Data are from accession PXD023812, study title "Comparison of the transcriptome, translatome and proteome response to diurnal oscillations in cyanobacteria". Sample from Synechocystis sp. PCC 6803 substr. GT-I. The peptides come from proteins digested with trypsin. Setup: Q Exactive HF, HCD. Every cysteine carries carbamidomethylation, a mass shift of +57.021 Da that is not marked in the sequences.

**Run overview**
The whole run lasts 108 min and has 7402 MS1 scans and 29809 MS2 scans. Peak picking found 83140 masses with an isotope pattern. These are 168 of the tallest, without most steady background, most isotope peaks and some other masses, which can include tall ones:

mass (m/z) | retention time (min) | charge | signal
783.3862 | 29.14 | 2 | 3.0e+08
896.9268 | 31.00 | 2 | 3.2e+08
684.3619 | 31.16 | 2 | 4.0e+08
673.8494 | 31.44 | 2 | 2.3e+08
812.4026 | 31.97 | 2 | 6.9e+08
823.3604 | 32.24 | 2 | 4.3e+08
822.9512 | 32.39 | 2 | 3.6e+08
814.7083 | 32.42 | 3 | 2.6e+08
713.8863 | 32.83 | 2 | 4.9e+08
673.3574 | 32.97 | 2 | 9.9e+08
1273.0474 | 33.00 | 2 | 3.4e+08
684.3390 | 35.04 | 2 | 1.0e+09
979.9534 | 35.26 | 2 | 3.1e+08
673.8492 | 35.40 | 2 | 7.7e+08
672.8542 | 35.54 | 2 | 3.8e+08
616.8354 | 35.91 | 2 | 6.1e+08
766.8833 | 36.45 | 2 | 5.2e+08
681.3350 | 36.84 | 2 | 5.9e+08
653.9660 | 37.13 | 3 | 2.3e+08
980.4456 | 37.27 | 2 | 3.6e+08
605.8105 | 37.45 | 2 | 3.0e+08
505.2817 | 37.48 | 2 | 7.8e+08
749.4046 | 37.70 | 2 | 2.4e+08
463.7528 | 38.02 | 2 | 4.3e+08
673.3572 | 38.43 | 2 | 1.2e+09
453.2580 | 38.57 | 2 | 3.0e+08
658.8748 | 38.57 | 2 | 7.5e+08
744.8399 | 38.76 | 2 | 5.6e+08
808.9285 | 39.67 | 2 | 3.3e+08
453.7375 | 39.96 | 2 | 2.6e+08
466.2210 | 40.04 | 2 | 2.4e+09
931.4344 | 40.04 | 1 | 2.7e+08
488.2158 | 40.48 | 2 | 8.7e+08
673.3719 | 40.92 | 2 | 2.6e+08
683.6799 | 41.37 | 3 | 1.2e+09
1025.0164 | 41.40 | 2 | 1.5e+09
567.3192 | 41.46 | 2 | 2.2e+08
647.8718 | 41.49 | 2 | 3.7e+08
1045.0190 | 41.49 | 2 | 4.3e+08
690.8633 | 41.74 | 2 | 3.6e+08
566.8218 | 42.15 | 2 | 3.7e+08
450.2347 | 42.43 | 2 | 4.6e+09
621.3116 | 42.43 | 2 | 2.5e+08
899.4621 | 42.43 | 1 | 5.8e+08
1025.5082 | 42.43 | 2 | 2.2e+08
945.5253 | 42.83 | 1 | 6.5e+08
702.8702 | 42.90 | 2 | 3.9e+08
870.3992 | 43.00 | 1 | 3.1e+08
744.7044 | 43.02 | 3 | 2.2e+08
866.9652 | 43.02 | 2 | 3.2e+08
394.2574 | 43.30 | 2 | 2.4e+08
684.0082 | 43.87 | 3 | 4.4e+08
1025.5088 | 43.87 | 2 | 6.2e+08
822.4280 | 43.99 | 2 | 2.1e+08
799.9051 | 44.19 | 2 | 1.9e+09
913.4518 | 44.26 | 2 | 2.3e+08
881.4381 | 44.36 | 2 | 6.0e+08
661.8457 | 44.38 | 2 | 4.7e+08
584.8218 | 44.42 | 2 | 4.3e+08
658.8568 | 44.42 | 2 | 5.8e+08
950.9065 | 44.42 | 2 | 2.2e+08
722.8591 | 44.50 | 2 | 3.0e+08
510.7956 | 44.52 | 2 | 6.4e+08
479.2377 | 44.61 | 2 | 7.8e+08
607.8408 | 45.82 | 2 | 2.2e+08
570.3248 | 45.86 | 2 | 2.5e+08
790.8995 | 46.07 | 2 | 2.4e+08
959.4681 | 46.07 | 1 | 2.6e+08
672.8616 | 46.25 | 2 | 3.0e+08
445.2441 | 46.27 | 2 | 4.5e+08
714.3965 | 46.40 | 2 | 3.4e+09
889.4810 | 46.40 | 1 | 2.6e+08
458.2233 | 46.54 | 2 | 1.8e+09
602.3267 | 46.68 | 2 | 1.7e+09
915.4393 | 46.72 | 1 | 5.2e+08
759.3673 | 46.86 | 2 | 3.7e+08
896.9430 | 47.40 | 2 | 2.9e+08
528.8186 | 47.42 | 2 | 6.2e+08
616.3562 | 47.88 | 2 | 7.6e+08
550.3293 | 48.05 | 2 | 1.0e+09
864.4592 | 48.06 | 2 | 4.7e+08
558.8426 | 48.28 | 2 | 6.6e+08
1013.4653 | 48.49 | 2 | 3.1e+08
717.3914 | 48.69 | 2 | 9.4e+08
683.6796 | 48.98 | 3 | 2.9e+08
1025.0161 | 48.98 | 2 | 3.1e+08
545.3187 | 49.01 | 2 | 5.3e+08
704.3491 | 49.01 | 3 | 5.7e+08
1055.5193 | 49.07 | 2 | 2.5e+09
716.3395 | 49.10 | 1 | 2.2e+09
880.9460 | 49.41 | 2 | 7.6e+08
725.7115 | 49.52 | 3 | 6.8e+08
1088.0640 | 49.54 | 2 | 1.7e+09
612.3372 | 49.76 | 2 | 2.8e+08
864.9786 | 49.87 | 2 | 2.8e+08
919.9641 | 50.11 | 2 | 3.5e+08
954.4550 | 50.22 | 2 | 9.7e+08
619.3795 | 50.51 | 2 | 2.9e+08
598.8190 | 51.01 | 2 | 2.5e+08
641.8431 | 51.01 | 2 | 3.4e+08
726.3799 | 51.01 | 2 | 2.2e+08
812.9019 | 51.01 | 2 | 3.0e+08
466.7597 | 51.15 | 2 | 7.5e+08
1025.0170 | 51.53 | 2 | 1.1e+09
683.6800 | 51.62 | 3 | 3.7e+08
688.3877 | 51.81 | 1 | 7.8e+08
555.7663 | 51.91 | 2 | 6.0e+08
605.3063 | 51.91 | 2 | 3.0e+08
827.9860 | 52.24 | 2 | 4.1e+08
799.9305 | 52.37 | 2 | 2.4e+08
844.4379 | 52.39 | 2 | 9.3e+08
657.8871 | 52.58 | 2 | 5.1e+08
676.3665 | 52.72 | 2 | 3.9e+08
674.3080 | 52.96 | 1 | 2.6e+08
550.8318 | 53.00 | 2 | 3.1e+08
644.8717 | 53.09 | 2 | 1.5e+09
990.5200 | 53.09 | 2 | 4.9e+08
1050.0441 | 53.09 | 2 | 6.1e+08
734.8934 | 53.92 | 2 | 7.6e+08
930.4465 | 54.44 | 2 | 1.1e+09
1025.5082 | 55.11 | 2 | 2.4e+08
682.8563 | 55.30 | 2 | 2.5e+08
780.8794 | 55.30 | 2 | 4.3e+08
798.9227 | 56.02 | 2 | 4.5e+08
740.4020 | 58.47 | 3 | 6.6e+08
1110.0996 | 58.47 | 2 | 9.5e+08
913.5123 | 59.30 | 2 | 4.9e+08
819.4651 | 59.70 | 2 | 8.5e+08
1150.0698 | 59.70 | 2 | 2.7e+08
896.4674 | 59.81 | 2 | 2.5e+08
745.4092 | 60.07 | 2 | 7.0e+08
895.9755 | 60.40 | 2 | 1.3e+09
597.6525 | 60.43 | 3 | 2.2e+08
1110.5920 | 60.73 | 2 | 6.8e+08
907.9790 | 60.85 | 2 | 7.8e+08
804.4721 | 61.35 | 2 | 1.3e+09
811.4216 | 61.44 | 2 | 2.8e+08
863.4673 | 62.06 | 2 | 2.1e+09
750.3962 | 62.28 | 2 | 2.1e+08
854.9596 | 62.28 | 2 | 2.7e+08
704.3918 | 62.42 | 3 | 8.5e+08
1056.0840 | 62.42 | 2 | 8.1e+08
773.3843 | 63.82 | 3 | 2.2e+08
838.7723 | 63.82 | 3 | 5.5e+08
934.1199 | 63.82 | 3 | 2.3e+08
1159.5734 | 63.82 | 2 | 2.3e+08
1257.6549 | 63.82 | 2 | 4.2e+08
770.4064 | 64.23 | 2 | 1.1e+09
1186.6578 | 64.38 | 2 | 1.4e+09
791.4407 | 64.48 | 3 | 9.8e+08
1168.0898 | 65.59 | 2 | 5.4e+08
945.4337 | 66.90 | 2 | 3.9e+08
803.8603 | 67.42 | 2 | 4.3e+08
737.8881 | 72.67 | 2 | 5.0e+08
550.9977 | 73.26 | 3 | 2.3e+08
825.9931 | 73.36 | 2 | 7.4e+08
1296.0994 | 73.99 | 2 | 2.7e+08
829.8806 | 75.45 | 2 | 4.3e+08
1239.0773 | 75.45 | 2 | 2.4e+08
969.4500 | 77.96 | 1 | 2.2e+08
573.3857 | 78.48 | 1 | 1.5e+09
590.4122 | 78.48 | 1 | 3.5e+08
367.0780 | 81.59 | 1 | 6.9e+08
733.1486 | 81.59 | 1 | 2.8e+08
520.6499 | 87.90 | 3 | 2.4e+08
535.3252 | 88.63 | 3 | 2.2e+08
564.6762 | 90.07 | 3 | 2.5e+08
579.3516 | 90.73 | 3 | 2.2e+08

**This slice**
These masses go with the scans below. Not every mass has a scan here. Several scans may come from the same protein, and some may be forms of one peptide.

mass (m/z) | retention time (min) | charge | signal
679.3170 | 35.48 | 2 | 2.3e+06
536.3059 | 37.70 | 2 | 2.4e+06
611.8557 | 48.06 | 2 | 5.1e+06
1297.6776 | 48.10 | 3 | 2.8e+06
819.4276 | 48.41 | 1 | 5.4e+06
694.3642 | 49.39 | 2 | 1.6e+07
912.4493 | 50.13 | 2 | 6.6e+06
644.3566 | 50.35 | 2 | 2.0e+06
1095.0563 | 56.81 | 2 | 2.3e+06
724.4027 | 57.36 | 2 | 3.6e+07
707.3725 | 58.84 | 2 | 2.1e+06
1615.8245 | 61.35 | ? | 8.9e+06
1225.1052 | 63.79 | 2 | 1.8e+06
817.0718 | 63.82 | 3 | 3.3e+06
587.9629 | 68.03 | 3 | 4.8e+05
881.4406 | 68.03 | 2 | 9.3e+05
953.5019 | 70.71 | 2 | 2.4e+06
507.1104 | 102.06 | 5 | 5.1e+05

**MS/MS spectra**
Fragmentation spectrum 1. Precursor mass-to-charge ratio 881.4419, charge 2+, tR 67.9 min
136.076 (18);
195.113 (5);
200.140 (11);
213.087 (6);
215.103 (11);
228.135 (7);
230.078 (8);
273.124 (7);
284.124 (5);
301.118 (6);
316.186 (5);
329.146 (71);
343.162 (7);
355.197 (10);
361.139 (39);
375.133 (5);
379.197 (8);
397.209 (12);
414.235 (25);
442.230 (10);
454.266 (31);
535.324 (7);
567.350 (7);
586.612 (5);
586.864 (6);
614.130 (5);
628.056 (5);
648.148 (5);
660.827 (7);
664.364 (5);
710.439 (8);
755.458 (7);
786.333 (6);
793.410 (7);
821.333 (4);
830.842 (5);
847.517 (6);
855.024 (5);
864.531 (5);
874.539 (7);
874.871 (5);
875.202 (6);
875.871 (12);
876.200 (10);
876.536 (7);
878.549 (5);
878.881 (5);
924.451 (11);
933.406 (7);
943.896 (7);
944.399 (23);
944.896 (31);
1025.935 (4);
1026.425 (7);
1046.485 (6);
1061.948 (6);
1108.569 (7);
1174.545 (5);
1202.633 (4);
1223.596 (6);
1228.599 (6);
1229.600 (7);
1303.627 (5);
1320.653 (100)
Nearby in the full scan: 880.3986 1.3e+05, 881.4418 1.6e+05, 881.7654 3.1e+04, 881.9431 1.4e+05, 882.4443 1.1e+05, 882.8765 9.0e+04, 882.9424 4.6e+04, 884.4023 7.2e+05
Assigned peaks: y4 = 535.324, y5 = 664.364, y6 = 793.410, y7 = 924.451, y9 = 1108.569, y10 = 1223.596, y11 = 1320.653, y11++ = 660.827, b2 = 215.103, b3 = 329.146, b4 = 442.230, y11-NH3 = 1303.627, a4 = 414.235, int(PDA) = 284.124, int(N(deam)NI) = 343.162, int(IPDA) = 397.209
Likeliest peptide: VN(deam)NIPDALMEEFLQK 95%
Protein: Slr0907 protein (slr0907, Q55374)

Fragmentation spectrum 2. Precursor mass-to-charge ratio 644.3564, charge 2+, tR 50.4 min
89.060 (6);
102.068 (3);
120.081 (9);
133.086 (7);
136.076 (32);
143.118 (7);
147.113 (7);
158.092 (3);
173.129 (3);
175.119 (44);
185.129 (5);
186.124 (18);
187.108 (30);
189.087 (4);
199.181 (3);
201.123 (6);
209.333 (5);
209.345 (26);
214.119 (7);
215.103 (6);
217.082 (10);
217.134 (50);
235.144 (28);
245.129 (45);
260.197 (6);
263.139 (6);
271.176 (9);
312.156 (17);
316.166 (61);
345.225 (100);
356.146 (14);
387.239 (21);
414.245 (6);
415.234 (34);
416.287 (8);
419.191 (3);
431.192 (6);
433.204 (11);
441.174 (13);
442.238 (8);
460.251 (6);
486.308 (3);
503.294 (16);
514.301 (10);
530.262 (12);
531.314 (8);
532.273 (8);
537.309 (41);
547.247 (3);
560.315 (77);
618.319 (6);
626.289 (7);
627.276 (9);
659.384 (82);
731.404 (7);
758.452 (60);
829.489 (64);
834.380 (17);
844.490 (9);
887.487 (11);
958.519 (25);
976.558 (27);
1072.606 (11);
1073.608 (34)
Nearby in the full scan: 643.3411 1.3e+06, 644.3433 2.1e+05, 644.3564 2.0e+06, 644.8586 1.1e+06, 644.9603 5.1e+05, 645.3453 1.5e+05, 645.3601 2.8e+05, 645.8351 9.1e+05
Assigned peaks: y1 = 175.119, y5 = 503.294, y6 = 560.315, y7 = 659.384, y8 = 758.452, y9 = 829.489, y10 = 976.558, y11 = 1073.608, y11++ = 537.309, b2 = 215.103, b3 = 312.156, b5 = 530.262, y1-NH3 = 158.092, a2 = 187.108, int(VGG) = 214.119, int(PF-CO) = 217.134, int(PF) = 245.129, int(PFA) = 316.166, int(VPFA) = 415.234, int(PFAVV) = 514.301, immonium F = 120.081
Likeliest peptide: DVPFAVVGGVATR 99%
Protein: Sll0563 protein (sll0563, P74749)

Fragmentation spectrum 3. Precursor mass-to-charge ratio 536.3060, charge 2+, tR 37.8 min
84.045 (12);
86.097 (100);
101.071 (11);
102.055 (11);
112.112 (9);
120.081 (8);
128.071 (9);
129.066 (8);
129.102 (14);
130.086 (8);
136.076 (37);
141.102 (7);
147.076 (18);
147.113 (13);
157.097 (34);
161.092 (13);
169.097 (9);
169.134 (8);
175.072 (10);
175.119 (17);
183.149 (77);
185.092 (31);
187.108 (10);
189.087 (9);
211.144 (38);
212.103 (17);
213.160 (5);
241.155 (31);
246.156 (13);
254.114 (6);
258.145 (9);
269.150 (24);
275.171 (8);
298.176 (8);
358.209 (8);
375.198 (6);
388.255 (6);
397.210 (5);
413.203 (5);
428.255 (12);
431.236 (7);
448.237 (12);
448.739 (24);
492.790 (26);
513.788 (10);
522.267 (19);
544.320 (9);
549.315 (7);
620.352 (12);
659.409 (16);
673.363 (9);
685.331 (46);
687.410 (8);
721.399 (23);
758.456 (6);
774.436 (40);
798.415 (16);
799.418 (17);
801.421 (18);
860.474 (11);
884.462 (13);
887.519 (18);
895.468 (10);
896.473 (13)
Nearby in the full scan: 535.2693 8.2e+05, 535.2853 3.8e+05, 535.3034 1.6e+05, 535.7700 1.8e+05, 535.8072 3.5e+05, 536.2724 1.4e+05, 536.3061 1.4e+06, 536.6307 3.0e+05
Assigned peaks: y1 = 147.113, y2 = 275.171, y3 = 388.255, y6 = 659.409, y7 = 774.436, y8 = 887.519, y9++ = 492.790, b2 = 185.092, b3 = 298.176, b4 = 413.203, y1-H2O = 129.102, y1-NH3 = 130.086, y2-NH3 = 258.145, a2 = 157.097, immonium Q-NH3 = 84.045, immonium L/I = 86.097, immonium Q = 101.071
Likeliest peptide: SPIDGTLLQK 99%
Protein: Slr0907 protein (slr0907, Q55374)
Likely interfering peptide: SSPLYFAER/2 at m/z 535.27, with b2 = 175.072, y1 = 175.119, y3 = 375.198, y4 = 522.267, y5 = 685.331, y6 = 798.415, y7 = 895.468

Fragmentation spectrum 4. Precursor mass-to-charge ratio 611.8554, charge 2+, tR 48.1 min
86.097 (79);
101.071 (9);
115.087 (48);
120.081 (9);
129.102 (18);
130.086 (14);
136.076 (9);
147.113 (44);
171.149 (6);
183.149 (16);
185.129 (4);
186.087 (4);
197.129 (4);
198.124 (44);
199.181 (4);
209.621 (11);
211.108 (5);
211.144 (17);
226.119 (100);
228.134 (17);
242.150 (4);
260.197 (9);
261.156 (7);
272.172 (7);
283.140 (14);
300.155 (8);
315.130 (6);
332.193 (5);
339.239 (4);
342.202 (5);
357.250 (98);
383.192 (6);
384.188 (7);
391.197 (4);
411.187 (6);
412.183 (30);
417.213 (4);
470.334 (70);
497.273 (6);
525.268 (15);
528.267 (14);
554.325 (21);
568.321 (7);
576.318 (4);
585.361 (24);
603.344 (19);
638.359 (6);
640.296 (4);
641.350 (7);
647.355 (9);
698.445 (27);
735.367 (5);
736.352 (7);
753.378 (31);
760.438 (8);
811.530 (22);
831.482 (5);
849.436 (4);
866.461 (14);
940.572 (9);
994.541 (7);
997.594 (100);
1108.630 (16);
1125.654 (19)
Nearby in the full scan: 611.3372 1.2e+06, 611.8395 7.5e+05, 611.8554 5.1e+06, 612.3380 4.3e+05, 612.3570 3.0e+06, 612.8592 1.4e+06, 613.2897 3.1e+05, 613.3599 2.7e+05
Assigned peaks: no ion series assigned
Likeliest peptide: unassigned

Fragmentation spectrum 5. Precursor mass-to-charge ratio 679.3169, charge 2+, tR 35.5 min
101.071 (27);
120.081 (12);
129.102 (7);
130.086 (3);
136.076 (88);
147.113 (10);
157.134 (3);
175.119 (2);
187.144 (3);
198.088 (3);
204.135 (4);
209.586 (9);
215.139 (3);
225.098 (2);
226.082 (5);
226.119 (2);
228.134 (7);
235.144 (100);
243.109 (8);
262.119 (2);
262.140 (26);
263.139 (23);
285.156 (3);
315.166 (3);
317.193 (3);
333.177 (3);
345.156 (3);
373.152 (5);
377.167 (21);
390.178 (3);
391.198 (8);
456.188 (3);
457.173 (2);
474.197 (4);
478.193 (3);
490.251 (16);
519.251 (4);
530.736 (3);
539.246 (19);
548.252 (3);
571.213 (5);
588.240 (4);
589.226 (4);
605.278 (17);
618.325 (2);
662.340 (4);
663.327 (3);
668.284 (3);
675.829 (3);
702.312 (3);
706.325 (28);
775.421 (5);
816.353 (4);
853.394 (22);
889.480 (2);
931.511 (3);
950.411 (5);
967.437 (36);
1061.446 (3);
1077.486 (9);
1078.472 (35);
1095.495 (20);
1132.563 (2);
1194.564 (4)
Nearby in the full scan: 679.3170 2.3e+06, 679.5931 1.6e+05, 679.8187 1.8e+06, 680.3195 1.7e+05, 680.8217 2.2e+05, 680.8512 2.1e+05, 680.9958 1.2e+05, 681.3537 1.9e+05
Assigned peaks: y1 = 147.113, y2 = 262.140, y3 = 377.167, y4 = 490.251, y5 = 605.278, y6 = 706.325, y7 = 853.394, y8 = 967.437, y9 = 1095.495, y9++ = 548.252, y10 = 1194.564, b2 = 263.139, b3 = 391.198, y1-H2O = 129.102, y1-NH3 = 130.086, y6-NH3++ = 345.156, y8-NH3 = 950.411, y9-H2O = 1077.486, y9-H2O++ = 539.246, a2 = 235.144, int(VQ) = 228.134, int(QN) = 243.109, int(NF) = 262.119, int(QNF) = 390.178, int(NFTD) = 478.193, immonium Q = 101.071, immonium F = 120.081, immonium Y = 136.076
Likeliest peptide: YVQNFTDIDDK 99%
Protein: Cysteine--tRNA ligase (cysS, P74330)

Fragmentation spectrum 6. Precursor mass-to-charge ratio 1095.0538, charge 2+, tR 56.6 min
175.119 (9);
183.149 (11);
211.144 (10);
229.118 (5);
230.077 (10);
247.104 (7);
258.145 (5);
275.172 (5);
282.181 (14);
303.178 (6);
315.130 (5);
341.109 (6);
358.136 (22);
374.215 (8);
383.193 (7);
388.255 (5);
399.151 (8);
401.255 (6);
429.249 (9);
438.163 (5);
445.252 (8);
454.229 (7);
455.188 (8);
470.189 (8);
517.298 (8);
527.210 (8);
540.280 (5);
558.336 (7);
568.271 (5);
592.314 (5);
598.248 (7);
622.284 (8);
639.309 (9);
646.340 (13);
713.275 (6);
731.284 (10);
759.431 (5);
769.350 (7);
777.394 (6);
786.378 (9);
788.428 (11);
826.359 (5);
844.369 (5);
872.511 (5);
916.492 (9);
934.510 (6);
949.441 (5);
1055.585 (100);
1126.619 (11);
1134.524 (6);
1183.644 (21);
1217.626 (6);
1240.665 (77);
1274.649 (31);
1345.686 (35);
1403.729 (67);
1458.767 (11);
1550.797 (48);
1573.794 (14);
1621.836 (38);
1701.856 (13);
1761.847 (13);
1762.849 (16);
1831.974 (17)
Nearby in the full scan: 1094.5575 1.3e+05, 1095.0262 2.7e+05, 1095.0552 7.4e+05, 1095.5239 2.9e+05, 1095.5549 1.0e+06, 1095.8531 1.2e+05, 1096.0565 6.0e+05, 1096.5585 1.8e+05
Assigned peaks: y1 = 175.119, y2 = 303.178, y3 = 374.215, y4 = 445.252, y5 = 558.336, y7 = 788.428, y10 = 1055.585, y11 = 1126.619, y12 = 1183.644, y13 = 1240.665, y14 = 1403.729, y15 = 1550.797, y16 = 1621.836, y18 = 1831.974, y18++ = 916.492, b2 = 230.077, b3 = 358.136, b4 = 455.188, b5 = 568.271, b6 = 639.309, b7 = 786.378, b8 = 949.441, b11 = 1134.524, b3-NH3 = 341.109, b4-NH3 = 438.163, b6-NH3 = 622.284, b7-NH3 = 769.350, a5 = 540.280, int(PI-CO) = 183.149, int(PI) = 211.144, int(PIA) = 282.181, int(PIAF) = 429.249, int(PIAFY) = 592.314
Likeliest peptide: DNQPIAFYGGAPGITELAAQR 99%
Protein: UDP-N-acetyl-D-mannosaminuronic acid transferase (rffM, P74183)
Likely interfering peptide: EATDAGADIAGSEELIEEIQK/2 at m/z 1095.03, with y2 = 275.172, y3 = 388.255, y4 = 517.298, y5 = 646.340, b8 = 731.284, b9 = 844.369, y7 = 872.511, y10 = 1217.626, y11 = 1274.649, y12 = 1345.686, y13 = 1458.767, y14 = 1573.794, y16 = 1701.856

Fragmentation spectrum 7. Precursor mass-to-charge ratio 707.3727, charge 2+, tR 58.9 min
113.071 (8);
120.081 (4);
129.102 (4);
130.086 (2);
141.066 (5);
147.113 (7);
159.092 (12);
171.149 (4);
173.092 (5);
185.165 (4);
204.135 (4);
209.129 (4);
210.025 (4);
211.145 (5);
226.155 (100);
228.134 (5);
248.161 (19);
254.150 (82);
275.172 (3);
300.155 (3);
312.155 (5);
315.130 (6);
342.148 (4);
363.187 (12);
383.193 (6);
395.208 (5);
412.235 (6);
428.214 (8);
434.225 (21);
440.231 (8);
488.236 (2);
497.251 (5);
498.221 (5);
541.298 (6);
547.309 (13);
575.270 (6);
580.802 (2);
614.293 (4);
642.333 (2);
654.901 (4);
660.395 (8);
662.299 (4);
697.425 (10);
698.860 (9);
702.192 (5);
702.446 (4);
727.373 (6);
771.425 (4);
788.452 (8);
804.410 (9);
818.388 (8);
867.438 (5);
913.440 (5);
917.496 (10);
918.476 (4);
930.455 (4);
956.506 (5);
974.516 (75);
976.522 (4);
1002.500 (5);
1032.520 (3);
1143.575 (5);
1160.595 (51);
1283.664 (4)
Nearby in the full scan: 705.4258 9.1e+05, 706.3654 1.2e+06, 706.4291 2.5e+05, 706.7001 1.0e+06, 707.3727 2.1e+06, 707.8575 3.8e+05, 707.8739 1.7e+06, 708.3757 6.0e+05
Assigned peaks: y1 = 147.113, y2 = 248.161, y3 = 363.187, y4 = 434.225, y5 = 547.309, y6 = 660.395, y7 = 788.452, y8 = 917.496, y9 = 974.516, y10 = 1160.595, y10++ = 580.802, b1 = 141.066, b2 = 254.150, b3 = 440.231, b4 = 497.251, b7 = 867.438, y1-H2O = 129.102, y1-NH3 = 130.086, y7-NH3 = 771.425, y9-H2O = 956.506, y10-NH3 = 1143.575, a1 = 113.071, a2 = 226.155, a3 = 412.235, precursor-NH3++ = 698.860, int(IAD) = 300.155, int(GEQ) = 315.130, int(GEQL) = 428.214, immonium W = 159.092
Likeliest peptide: (+26)-NLWGEQLIADTK 85%
Protein: Sll0837 protein (sll0837, P73762)

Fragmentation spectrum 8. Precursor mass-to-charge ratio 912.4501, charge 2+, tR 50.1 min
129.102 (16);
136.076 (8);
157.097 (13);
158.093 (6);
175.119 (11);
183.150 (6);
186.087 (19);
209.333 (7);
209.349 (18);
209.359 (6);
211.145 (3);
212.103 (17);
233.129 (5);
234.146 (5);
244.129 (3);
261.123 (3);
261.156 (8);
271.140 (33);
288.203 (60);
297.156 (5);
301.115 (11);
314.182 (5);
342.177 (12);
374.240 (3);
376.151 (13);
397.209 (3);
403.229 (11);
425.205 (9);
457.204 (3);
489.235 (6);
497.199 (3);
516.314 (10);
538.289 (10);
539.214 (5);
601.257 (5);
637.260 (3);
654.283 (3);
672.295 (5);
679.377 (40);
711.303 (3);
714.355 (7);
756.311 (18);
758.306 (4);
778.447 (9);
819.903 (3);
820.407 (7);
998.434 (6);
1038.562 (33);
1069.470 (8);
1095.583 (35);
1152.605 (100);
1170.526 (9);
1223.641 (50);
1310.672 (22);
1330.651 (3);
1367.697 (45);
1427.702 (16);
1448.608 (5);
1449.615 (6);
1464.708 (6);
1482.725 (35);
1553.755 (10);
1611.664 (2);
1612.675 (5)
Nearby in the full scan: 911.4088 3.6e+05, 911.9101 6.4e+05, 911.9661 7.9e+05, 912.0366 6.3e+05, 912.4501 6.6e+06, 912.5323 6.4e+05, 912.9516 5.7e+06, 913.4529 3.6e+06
Assigned peaks: y1 = 175.119, y2 = 288.203, y3 = 403.229, y4 = 516.314, y5 = 679.377, y6 = 778.447, y8 = 1038.562, y9 = 1095.583, y10 = 1152.605, y11 = 1223.641, y12 = 1310.672, y13 = 1367.697, y14 = 1482.725, y15 = 1553.755, b2 = 157.097, b3 = 271.140, b4 = 342.177, b5 = 457.204, b7 = 601.257, b8 = 672.295, y1-NH3 = 158.093, y14-H2O = 1464.708, b6-NH3 = 497.199, b8-H2O = 654.283, b9-H2O = 711.303, a2 = 129.102, a4 = 314.182, int(NA) = 186.087, int(GGP) = 212.103, int(PY-CO) = 233.129, int(PY) = 261.123, int(NAD) = 301.115, immonium Y = 136.076
Likeliest peptide: GVNADGSAGGPYVYLDLR 99%
Protein: Succinate dehydrogenase flavoprotein subunit (frdA, P73479)

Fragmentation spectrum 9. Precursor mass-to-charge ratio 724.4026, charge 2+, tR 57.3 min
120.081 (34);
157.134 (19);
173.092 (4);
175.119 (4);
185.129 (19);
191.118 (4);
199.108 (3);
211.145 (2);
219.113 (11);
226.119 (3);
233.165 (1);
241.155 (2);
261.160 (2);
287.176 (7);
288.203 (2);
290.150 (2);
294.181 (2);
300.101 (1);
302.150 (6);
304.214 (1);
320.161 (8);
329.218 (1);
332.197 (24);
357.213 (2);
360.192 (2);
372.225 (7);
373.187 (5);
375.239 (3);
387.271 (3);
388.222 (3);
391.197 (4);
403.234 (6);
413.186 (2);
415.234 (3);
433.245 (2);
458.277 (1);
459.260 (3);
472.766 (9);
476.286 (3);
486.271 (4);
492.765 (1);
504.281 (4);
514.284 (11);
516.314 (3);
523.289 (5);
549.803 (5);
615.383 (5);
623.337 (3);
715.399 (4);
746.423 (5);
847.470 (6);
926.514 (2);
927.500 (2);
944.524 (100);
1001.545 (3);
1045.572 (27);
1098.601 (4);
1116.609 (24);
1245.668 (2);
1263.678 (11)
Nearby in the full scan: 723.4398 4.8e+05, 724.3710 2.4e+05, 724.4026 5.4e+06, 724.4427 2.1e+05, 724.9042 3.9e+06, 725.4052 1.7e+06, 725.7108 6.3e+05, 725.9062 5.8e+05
Assigned peaks: y1 = 175.119, y2 = 288.203, y3 = 387.271, y4 = 516.314, y5 = 615.383, y6 = 746.423, y7 = 847.470, y8 = 944.524, y8++ = 472.766, y9 = 1045.572, y9++ = 523.289, y10 = 1116.609, y11 = 1263.678, b2 = 185.129, b3 = 332.197, b4 = 403.234, b5 = 504.281, y7-H2O++ = 415.234, y8-H2O = 926.514, y8-NH3 = 927.500, y9-H2O++ = 514.284, y10-H2O = 1098.601, y10-H2O++ = 549.803, y11-H2O = 1245.668, y11-H2O++ = 623.337, b5-H2O = 486.271, a2 = 157.134, a4 = 375.239, a5 = 476.286, precursor-H2O++ = 715.399, int(AT) = 173.092, int(FA-CO) = 191.118, int(TP) = 199.108, int(FA) = 219.113, int(LF-CO) = 233.165, int(LF) = 261.160, int(FAT-H2O) = 302.150, int(FAT) = 320.161, int(LFAT) = 433.245, immonium F = 120.081
Likeliest peptide: ALFATPTMVEVLR 99%
Protein: Sll0837 protein (sll0837, P73762)

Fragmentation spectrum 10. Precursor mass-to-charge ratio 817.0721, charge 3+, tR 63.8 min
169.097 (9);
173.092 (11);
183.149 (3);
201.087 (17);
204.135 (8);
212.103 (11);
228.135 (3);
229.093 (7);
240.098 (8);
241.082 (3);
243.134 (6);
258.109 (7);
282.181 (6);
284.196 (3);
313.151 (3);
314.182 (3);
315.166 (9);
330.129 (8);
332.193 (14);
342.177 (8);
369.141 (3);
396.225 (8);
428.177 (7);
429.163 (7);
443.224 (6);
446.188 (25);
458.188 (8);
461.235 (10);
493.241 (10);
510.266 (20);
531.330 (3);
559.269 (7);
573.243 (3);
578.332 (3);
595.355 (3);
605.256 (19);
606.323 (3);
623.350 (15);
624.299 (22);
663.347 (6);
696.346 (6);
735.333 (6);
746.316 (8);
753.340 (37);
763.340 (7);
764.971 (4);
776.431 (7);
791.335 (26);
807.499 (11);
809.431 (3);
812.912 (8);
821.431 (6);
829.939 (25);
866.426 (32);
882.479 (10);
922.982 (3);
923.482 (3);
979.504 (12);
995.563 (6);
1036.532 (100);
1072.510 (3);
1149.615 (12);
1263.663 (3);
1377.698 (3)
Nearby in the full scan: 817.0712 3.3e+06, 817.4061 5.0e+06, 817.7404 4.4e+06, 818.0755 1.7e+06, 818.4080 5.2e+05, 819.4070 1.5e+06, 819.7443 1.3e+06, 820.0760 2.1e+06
Assigned peaks: y2 = 204.135, y3 = 332.193, y4 = 461.235, y5 = 624.299, y6 = 753.340, y7 = 866.426, y8 = 979.504, y9 = 1036.532, y10 = 1149.615, y11 = 1263.663, y12 = 1377.698, y15++ = 829.939, y16++ = 922.982, b2 = 201.087, b3 = 330.129, b4 = 458.188, b5 = 605.256, b6 = 791.335, b9 = 1072.510, y3-H2O = 314.182, y3-NH3 = 315.166, y4-H2O = 443.224, y6-H2O = 735.333, y15-NH3++ = 821.431, a2 = 173.092, a6 = 763.340, int(PA) = 169.097, int(LN) = 228.135, int(NN) = 229.093, int(EQ-H2O) = 240.098, int(IE) = 243.134, int(EQ) = 258.109, int(PAL) = 282.181, int(IGL) = 284.196, int(LNN) = 342.177, int(PALN) = 396.225, int(PALNN) = 510.266, int(QFWP) = 559.269, int(PALNNI) = 623.350, y16++ isotope = 923.482
Likeliest peptide: AEEQFWPALNNIGLIEYEQGK 99%
Protein: Sll0837 protein (sll0837, P73762)

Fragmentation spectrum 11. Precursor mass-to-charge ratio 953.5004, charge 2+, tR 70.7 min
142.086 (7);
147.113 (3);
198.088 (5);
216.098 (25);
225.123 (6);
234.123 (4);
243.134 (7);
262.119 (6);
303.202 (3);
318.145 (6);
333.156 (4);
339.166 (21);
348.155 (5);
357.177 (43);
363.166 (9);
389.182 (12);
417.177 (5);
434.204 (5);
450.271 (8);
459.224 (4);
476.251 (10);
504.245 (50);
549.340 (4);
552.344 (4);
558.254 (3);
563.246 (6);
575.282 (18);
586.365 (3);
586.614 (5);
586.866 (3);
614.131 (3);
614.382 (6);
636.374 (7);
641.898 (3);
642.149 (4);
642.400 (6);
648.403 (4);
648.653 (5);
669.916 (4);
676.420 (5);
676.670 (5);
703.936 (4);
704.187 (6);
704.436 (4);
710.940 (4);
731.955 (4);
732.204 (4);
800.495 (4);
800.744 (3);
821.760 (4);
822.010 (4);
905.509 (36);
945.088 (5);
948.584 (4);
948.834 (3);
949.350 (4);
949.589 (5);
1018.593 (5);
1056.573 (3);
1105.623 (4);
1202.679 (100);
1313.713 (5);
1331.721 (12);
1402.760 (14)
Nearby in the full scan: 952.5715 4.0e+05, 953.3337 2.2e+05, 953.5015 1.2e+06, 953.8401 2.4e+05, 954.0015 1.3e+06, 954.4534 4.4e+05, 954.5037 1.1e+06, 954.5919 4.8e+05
Assigned peaks: y1 = 147.113, y3 = 303.202, y4 = 450.271, y5 = 549.340, y6 = 636.374, y9 = 905.509, y10 = 1018.593, y11 = 1105.623, y12 = 1202.679, y13 = 1331.721, y14 = 1402.760, b1 = 142.086, b2 = 243.134, b3 = 357.177, b4 = 504.245, b5 = 575.282, y13-H2O = 1313.713, b2-H2O = 225.123, b3-H2O = 339.166, b5-NH3 = 558.254, a4 = 476.251, int(TN-H2O) = 198.088, int(TN) = 216.098, int(NF-CO) = 234.123, int(NF) = 262.119, int(NFA) = 333.156, int(FAE) = 348.155, int(TNF) = 363.166, int(TNFA) = 434.204
Likeliest peptide: (ac)-VTNFAEPSLPTASVFGVK 99%
Protein: UDP-N-acetyl-D-mannosaminuronic acid transferase (rffM, P74183)

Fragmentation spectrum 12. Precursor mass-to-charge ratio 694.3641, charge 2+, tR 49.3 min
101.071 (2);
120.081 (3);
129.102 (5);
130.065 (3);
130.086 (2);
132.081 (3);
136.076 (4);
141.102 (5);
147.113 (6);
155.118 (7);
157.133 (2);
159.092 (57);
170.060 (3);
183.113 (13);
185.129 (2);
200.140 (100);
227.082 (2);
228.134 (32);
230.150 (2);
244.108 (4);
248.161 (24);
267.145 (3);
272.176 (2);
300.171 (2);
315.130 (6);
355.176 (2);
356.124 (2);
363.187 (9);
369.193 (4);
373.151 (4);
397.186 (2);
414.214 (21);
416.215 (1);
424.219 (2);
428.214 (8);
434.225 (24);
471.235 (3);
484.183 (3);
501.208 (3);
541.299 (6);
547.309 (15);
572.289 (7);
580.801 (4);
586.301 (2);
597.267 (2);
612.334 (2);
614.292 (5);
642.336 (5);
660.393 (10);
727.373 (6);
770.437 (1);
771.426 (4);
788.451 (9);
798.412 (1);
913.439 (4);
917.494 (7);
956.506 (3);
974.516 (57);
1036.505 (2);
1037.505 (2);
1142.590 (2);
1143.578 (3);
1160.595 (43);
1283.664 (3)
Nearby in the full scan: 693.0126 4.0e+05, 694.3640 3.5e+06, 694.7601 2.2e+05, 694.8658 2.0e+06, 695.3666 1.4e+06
Compared with scan 7, the neutral mass is about 26.02 Da lighter. Recurring here: scan 7's y4, y5, y6, y7, y8, y9, y10 and y10++. Moved by the same mass: that scan's b2 to 228.134, b3 to 414.214, b4 to 471.235.
Assigned peaks: y1 = 147.113, y2 = 248.161, y3 = 363.187, y4 = 434.225, y5 = 547.309, y6 = 660.393, y7 = 788.451, y8 = 917.494, y9 = 974.516, y10 = 1160.595, y10++ = 580.801, b2 = 228.134, b3 = 414.214, b4 = 471.235, y1-H2O = 129.102, y1-NH3 = 130.086, y2-H2O = 230.150, y4-H2O = 416.215, y7-H2O = 770.437, y7-NH3 = 771.426, y9-H2O = 956.506, y10-H2O = 1142.590, y10-NH3 = 1143.578, y10-NH3++ = 572.289, b3-NH3 = 397.186, a2 = 200.140, int(IA-CO) = 157.133, int(IA) = 185.129, int(WG) = 244.108, int(LW-CO) = 272.176, int(LW) = 300.171, int(GEQ) = 315.130, int(WGE) = 373.151, int(GEQL) = 428.214, int(WGEQ) = 501.208, immonium Q = 101.071, immonium W = 159.092
Likeliest peptide: NLWGEQLIADTK 99%
Protein: Sll0837 protein (sll0837, P73762)

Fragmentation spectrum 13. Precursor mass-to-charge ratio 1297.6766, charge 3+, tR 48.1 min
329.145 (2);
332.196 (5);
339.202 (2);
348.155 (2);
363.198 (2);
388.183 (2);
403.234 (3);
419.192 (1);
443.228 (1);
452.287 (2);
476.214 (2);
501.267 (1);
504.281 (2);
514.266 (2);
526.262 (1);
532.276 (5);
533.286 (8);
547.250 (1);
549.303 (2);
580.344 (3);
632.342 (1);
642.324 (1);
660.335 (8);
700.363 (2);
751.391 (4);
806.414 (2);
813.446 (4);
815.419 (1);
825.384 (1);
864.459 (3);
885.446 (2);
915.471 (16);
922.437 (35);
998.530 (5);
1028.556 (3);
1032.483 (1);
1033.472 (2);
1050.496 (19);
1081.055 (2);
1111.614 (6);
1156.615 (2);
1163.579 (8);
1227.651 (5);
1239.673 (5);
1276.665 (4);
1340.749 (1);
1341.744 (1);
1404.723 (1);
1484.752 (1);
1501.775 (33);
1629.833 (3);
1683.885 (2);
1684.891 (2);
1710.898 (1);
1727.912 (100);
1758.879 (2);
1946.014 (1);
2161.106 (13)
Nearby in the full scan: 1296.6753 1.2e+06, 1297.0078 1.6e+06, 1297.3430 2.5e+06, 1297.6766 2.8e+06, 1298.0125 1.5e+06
Assigned peaks: no ion series assigned
Likeliest peptide: unassigned

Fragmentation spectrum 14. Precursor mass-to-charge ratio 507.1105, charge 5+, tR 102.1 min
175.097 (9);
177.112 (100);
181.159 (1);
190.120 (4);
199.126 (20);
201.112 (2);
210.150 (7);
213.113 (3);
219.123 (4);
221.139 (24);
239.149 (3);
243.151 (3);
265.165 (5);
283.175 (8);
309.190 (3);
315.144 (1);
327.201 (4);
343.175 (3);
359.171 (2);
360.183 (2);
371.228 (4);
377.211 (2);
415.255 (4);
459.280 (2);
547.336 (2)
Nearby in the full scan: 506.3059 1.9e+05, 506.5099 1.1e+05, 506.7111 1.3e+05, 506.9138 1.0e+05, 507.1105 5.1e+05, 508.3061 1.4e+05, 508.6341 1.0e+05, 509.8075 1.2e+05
Assigned peaks: no ion series assigned
Likeliest peptide: not identified

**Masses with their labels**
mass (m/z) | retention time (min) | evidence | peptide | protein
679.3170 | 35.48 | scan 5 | YVQNFTDIDDK | cysS
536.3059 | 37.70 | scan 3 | SPIDGTLLQK | Slr0907 protein (Q55374)
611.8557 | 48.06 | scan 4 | no label | -
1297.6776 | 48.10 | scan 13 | no label | -
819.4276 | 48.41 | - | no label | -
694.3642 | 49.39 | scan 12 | NLWGEQLIADTK | Sll0837 protein (P73762)
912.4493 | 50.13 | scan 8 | GVNADGSAGGPYVYLDLR | frdA
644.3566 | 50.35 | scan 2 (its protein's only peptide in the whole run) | DVPFAVVGGVATR | Sll0563 protein (P74749) (rests on one peptide)
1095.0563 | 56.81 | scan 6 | DNQPIAFYGGAPGITELAAQR | rffM
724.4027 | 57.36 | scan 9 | ALFATPTMVEVLR | Sll0837 protein (P73762)
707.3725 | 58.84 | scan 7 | (+26)-NLWGEQLIADTK | Sll0837 protein (P73762)
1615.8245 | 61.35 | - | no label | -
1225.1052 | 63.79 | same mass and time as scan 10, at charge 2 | AEEQFWPALNNIGLIEYEQGK | Sll0837 protein (P73762)
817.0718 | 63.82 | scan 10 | AEEQFWPALNNIGLIEYEQGK | Sll0837 protein (P73762)
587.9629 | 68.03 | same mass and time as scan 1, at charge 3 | VN(deam)NIPDALMEEFLQK | Slr0907 protein (Q55374)
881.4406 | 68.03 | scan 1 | VN(deam)NIPDALMEEFLQK | Slr0907 protein (Q55374)
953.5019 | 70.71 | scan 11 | (ac)-VTNFAEPSLPTASVFGVK | rffM
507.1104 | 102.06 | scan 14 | no label | -

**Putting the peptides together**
- Scans 1 and 3: 2 peptides of Slr0907 protein (slr0907, Q55374). These scans cover residues 515-529 and 987-996 of its 1014 residues.
- Scans 6 and 11: 2 peptides of UDP-N-acetyl-D-mannosaminuronic acid transferase (rffM, P74183). These scans cover residues 2-19 and 108-128 of its 246 residues.
- Scans 7, 9, 10 and 12: 3 peptides of Sll0837 protein (sll0837, P73762). These scans cover residues 180-200 and 261-285 of its 294 residues.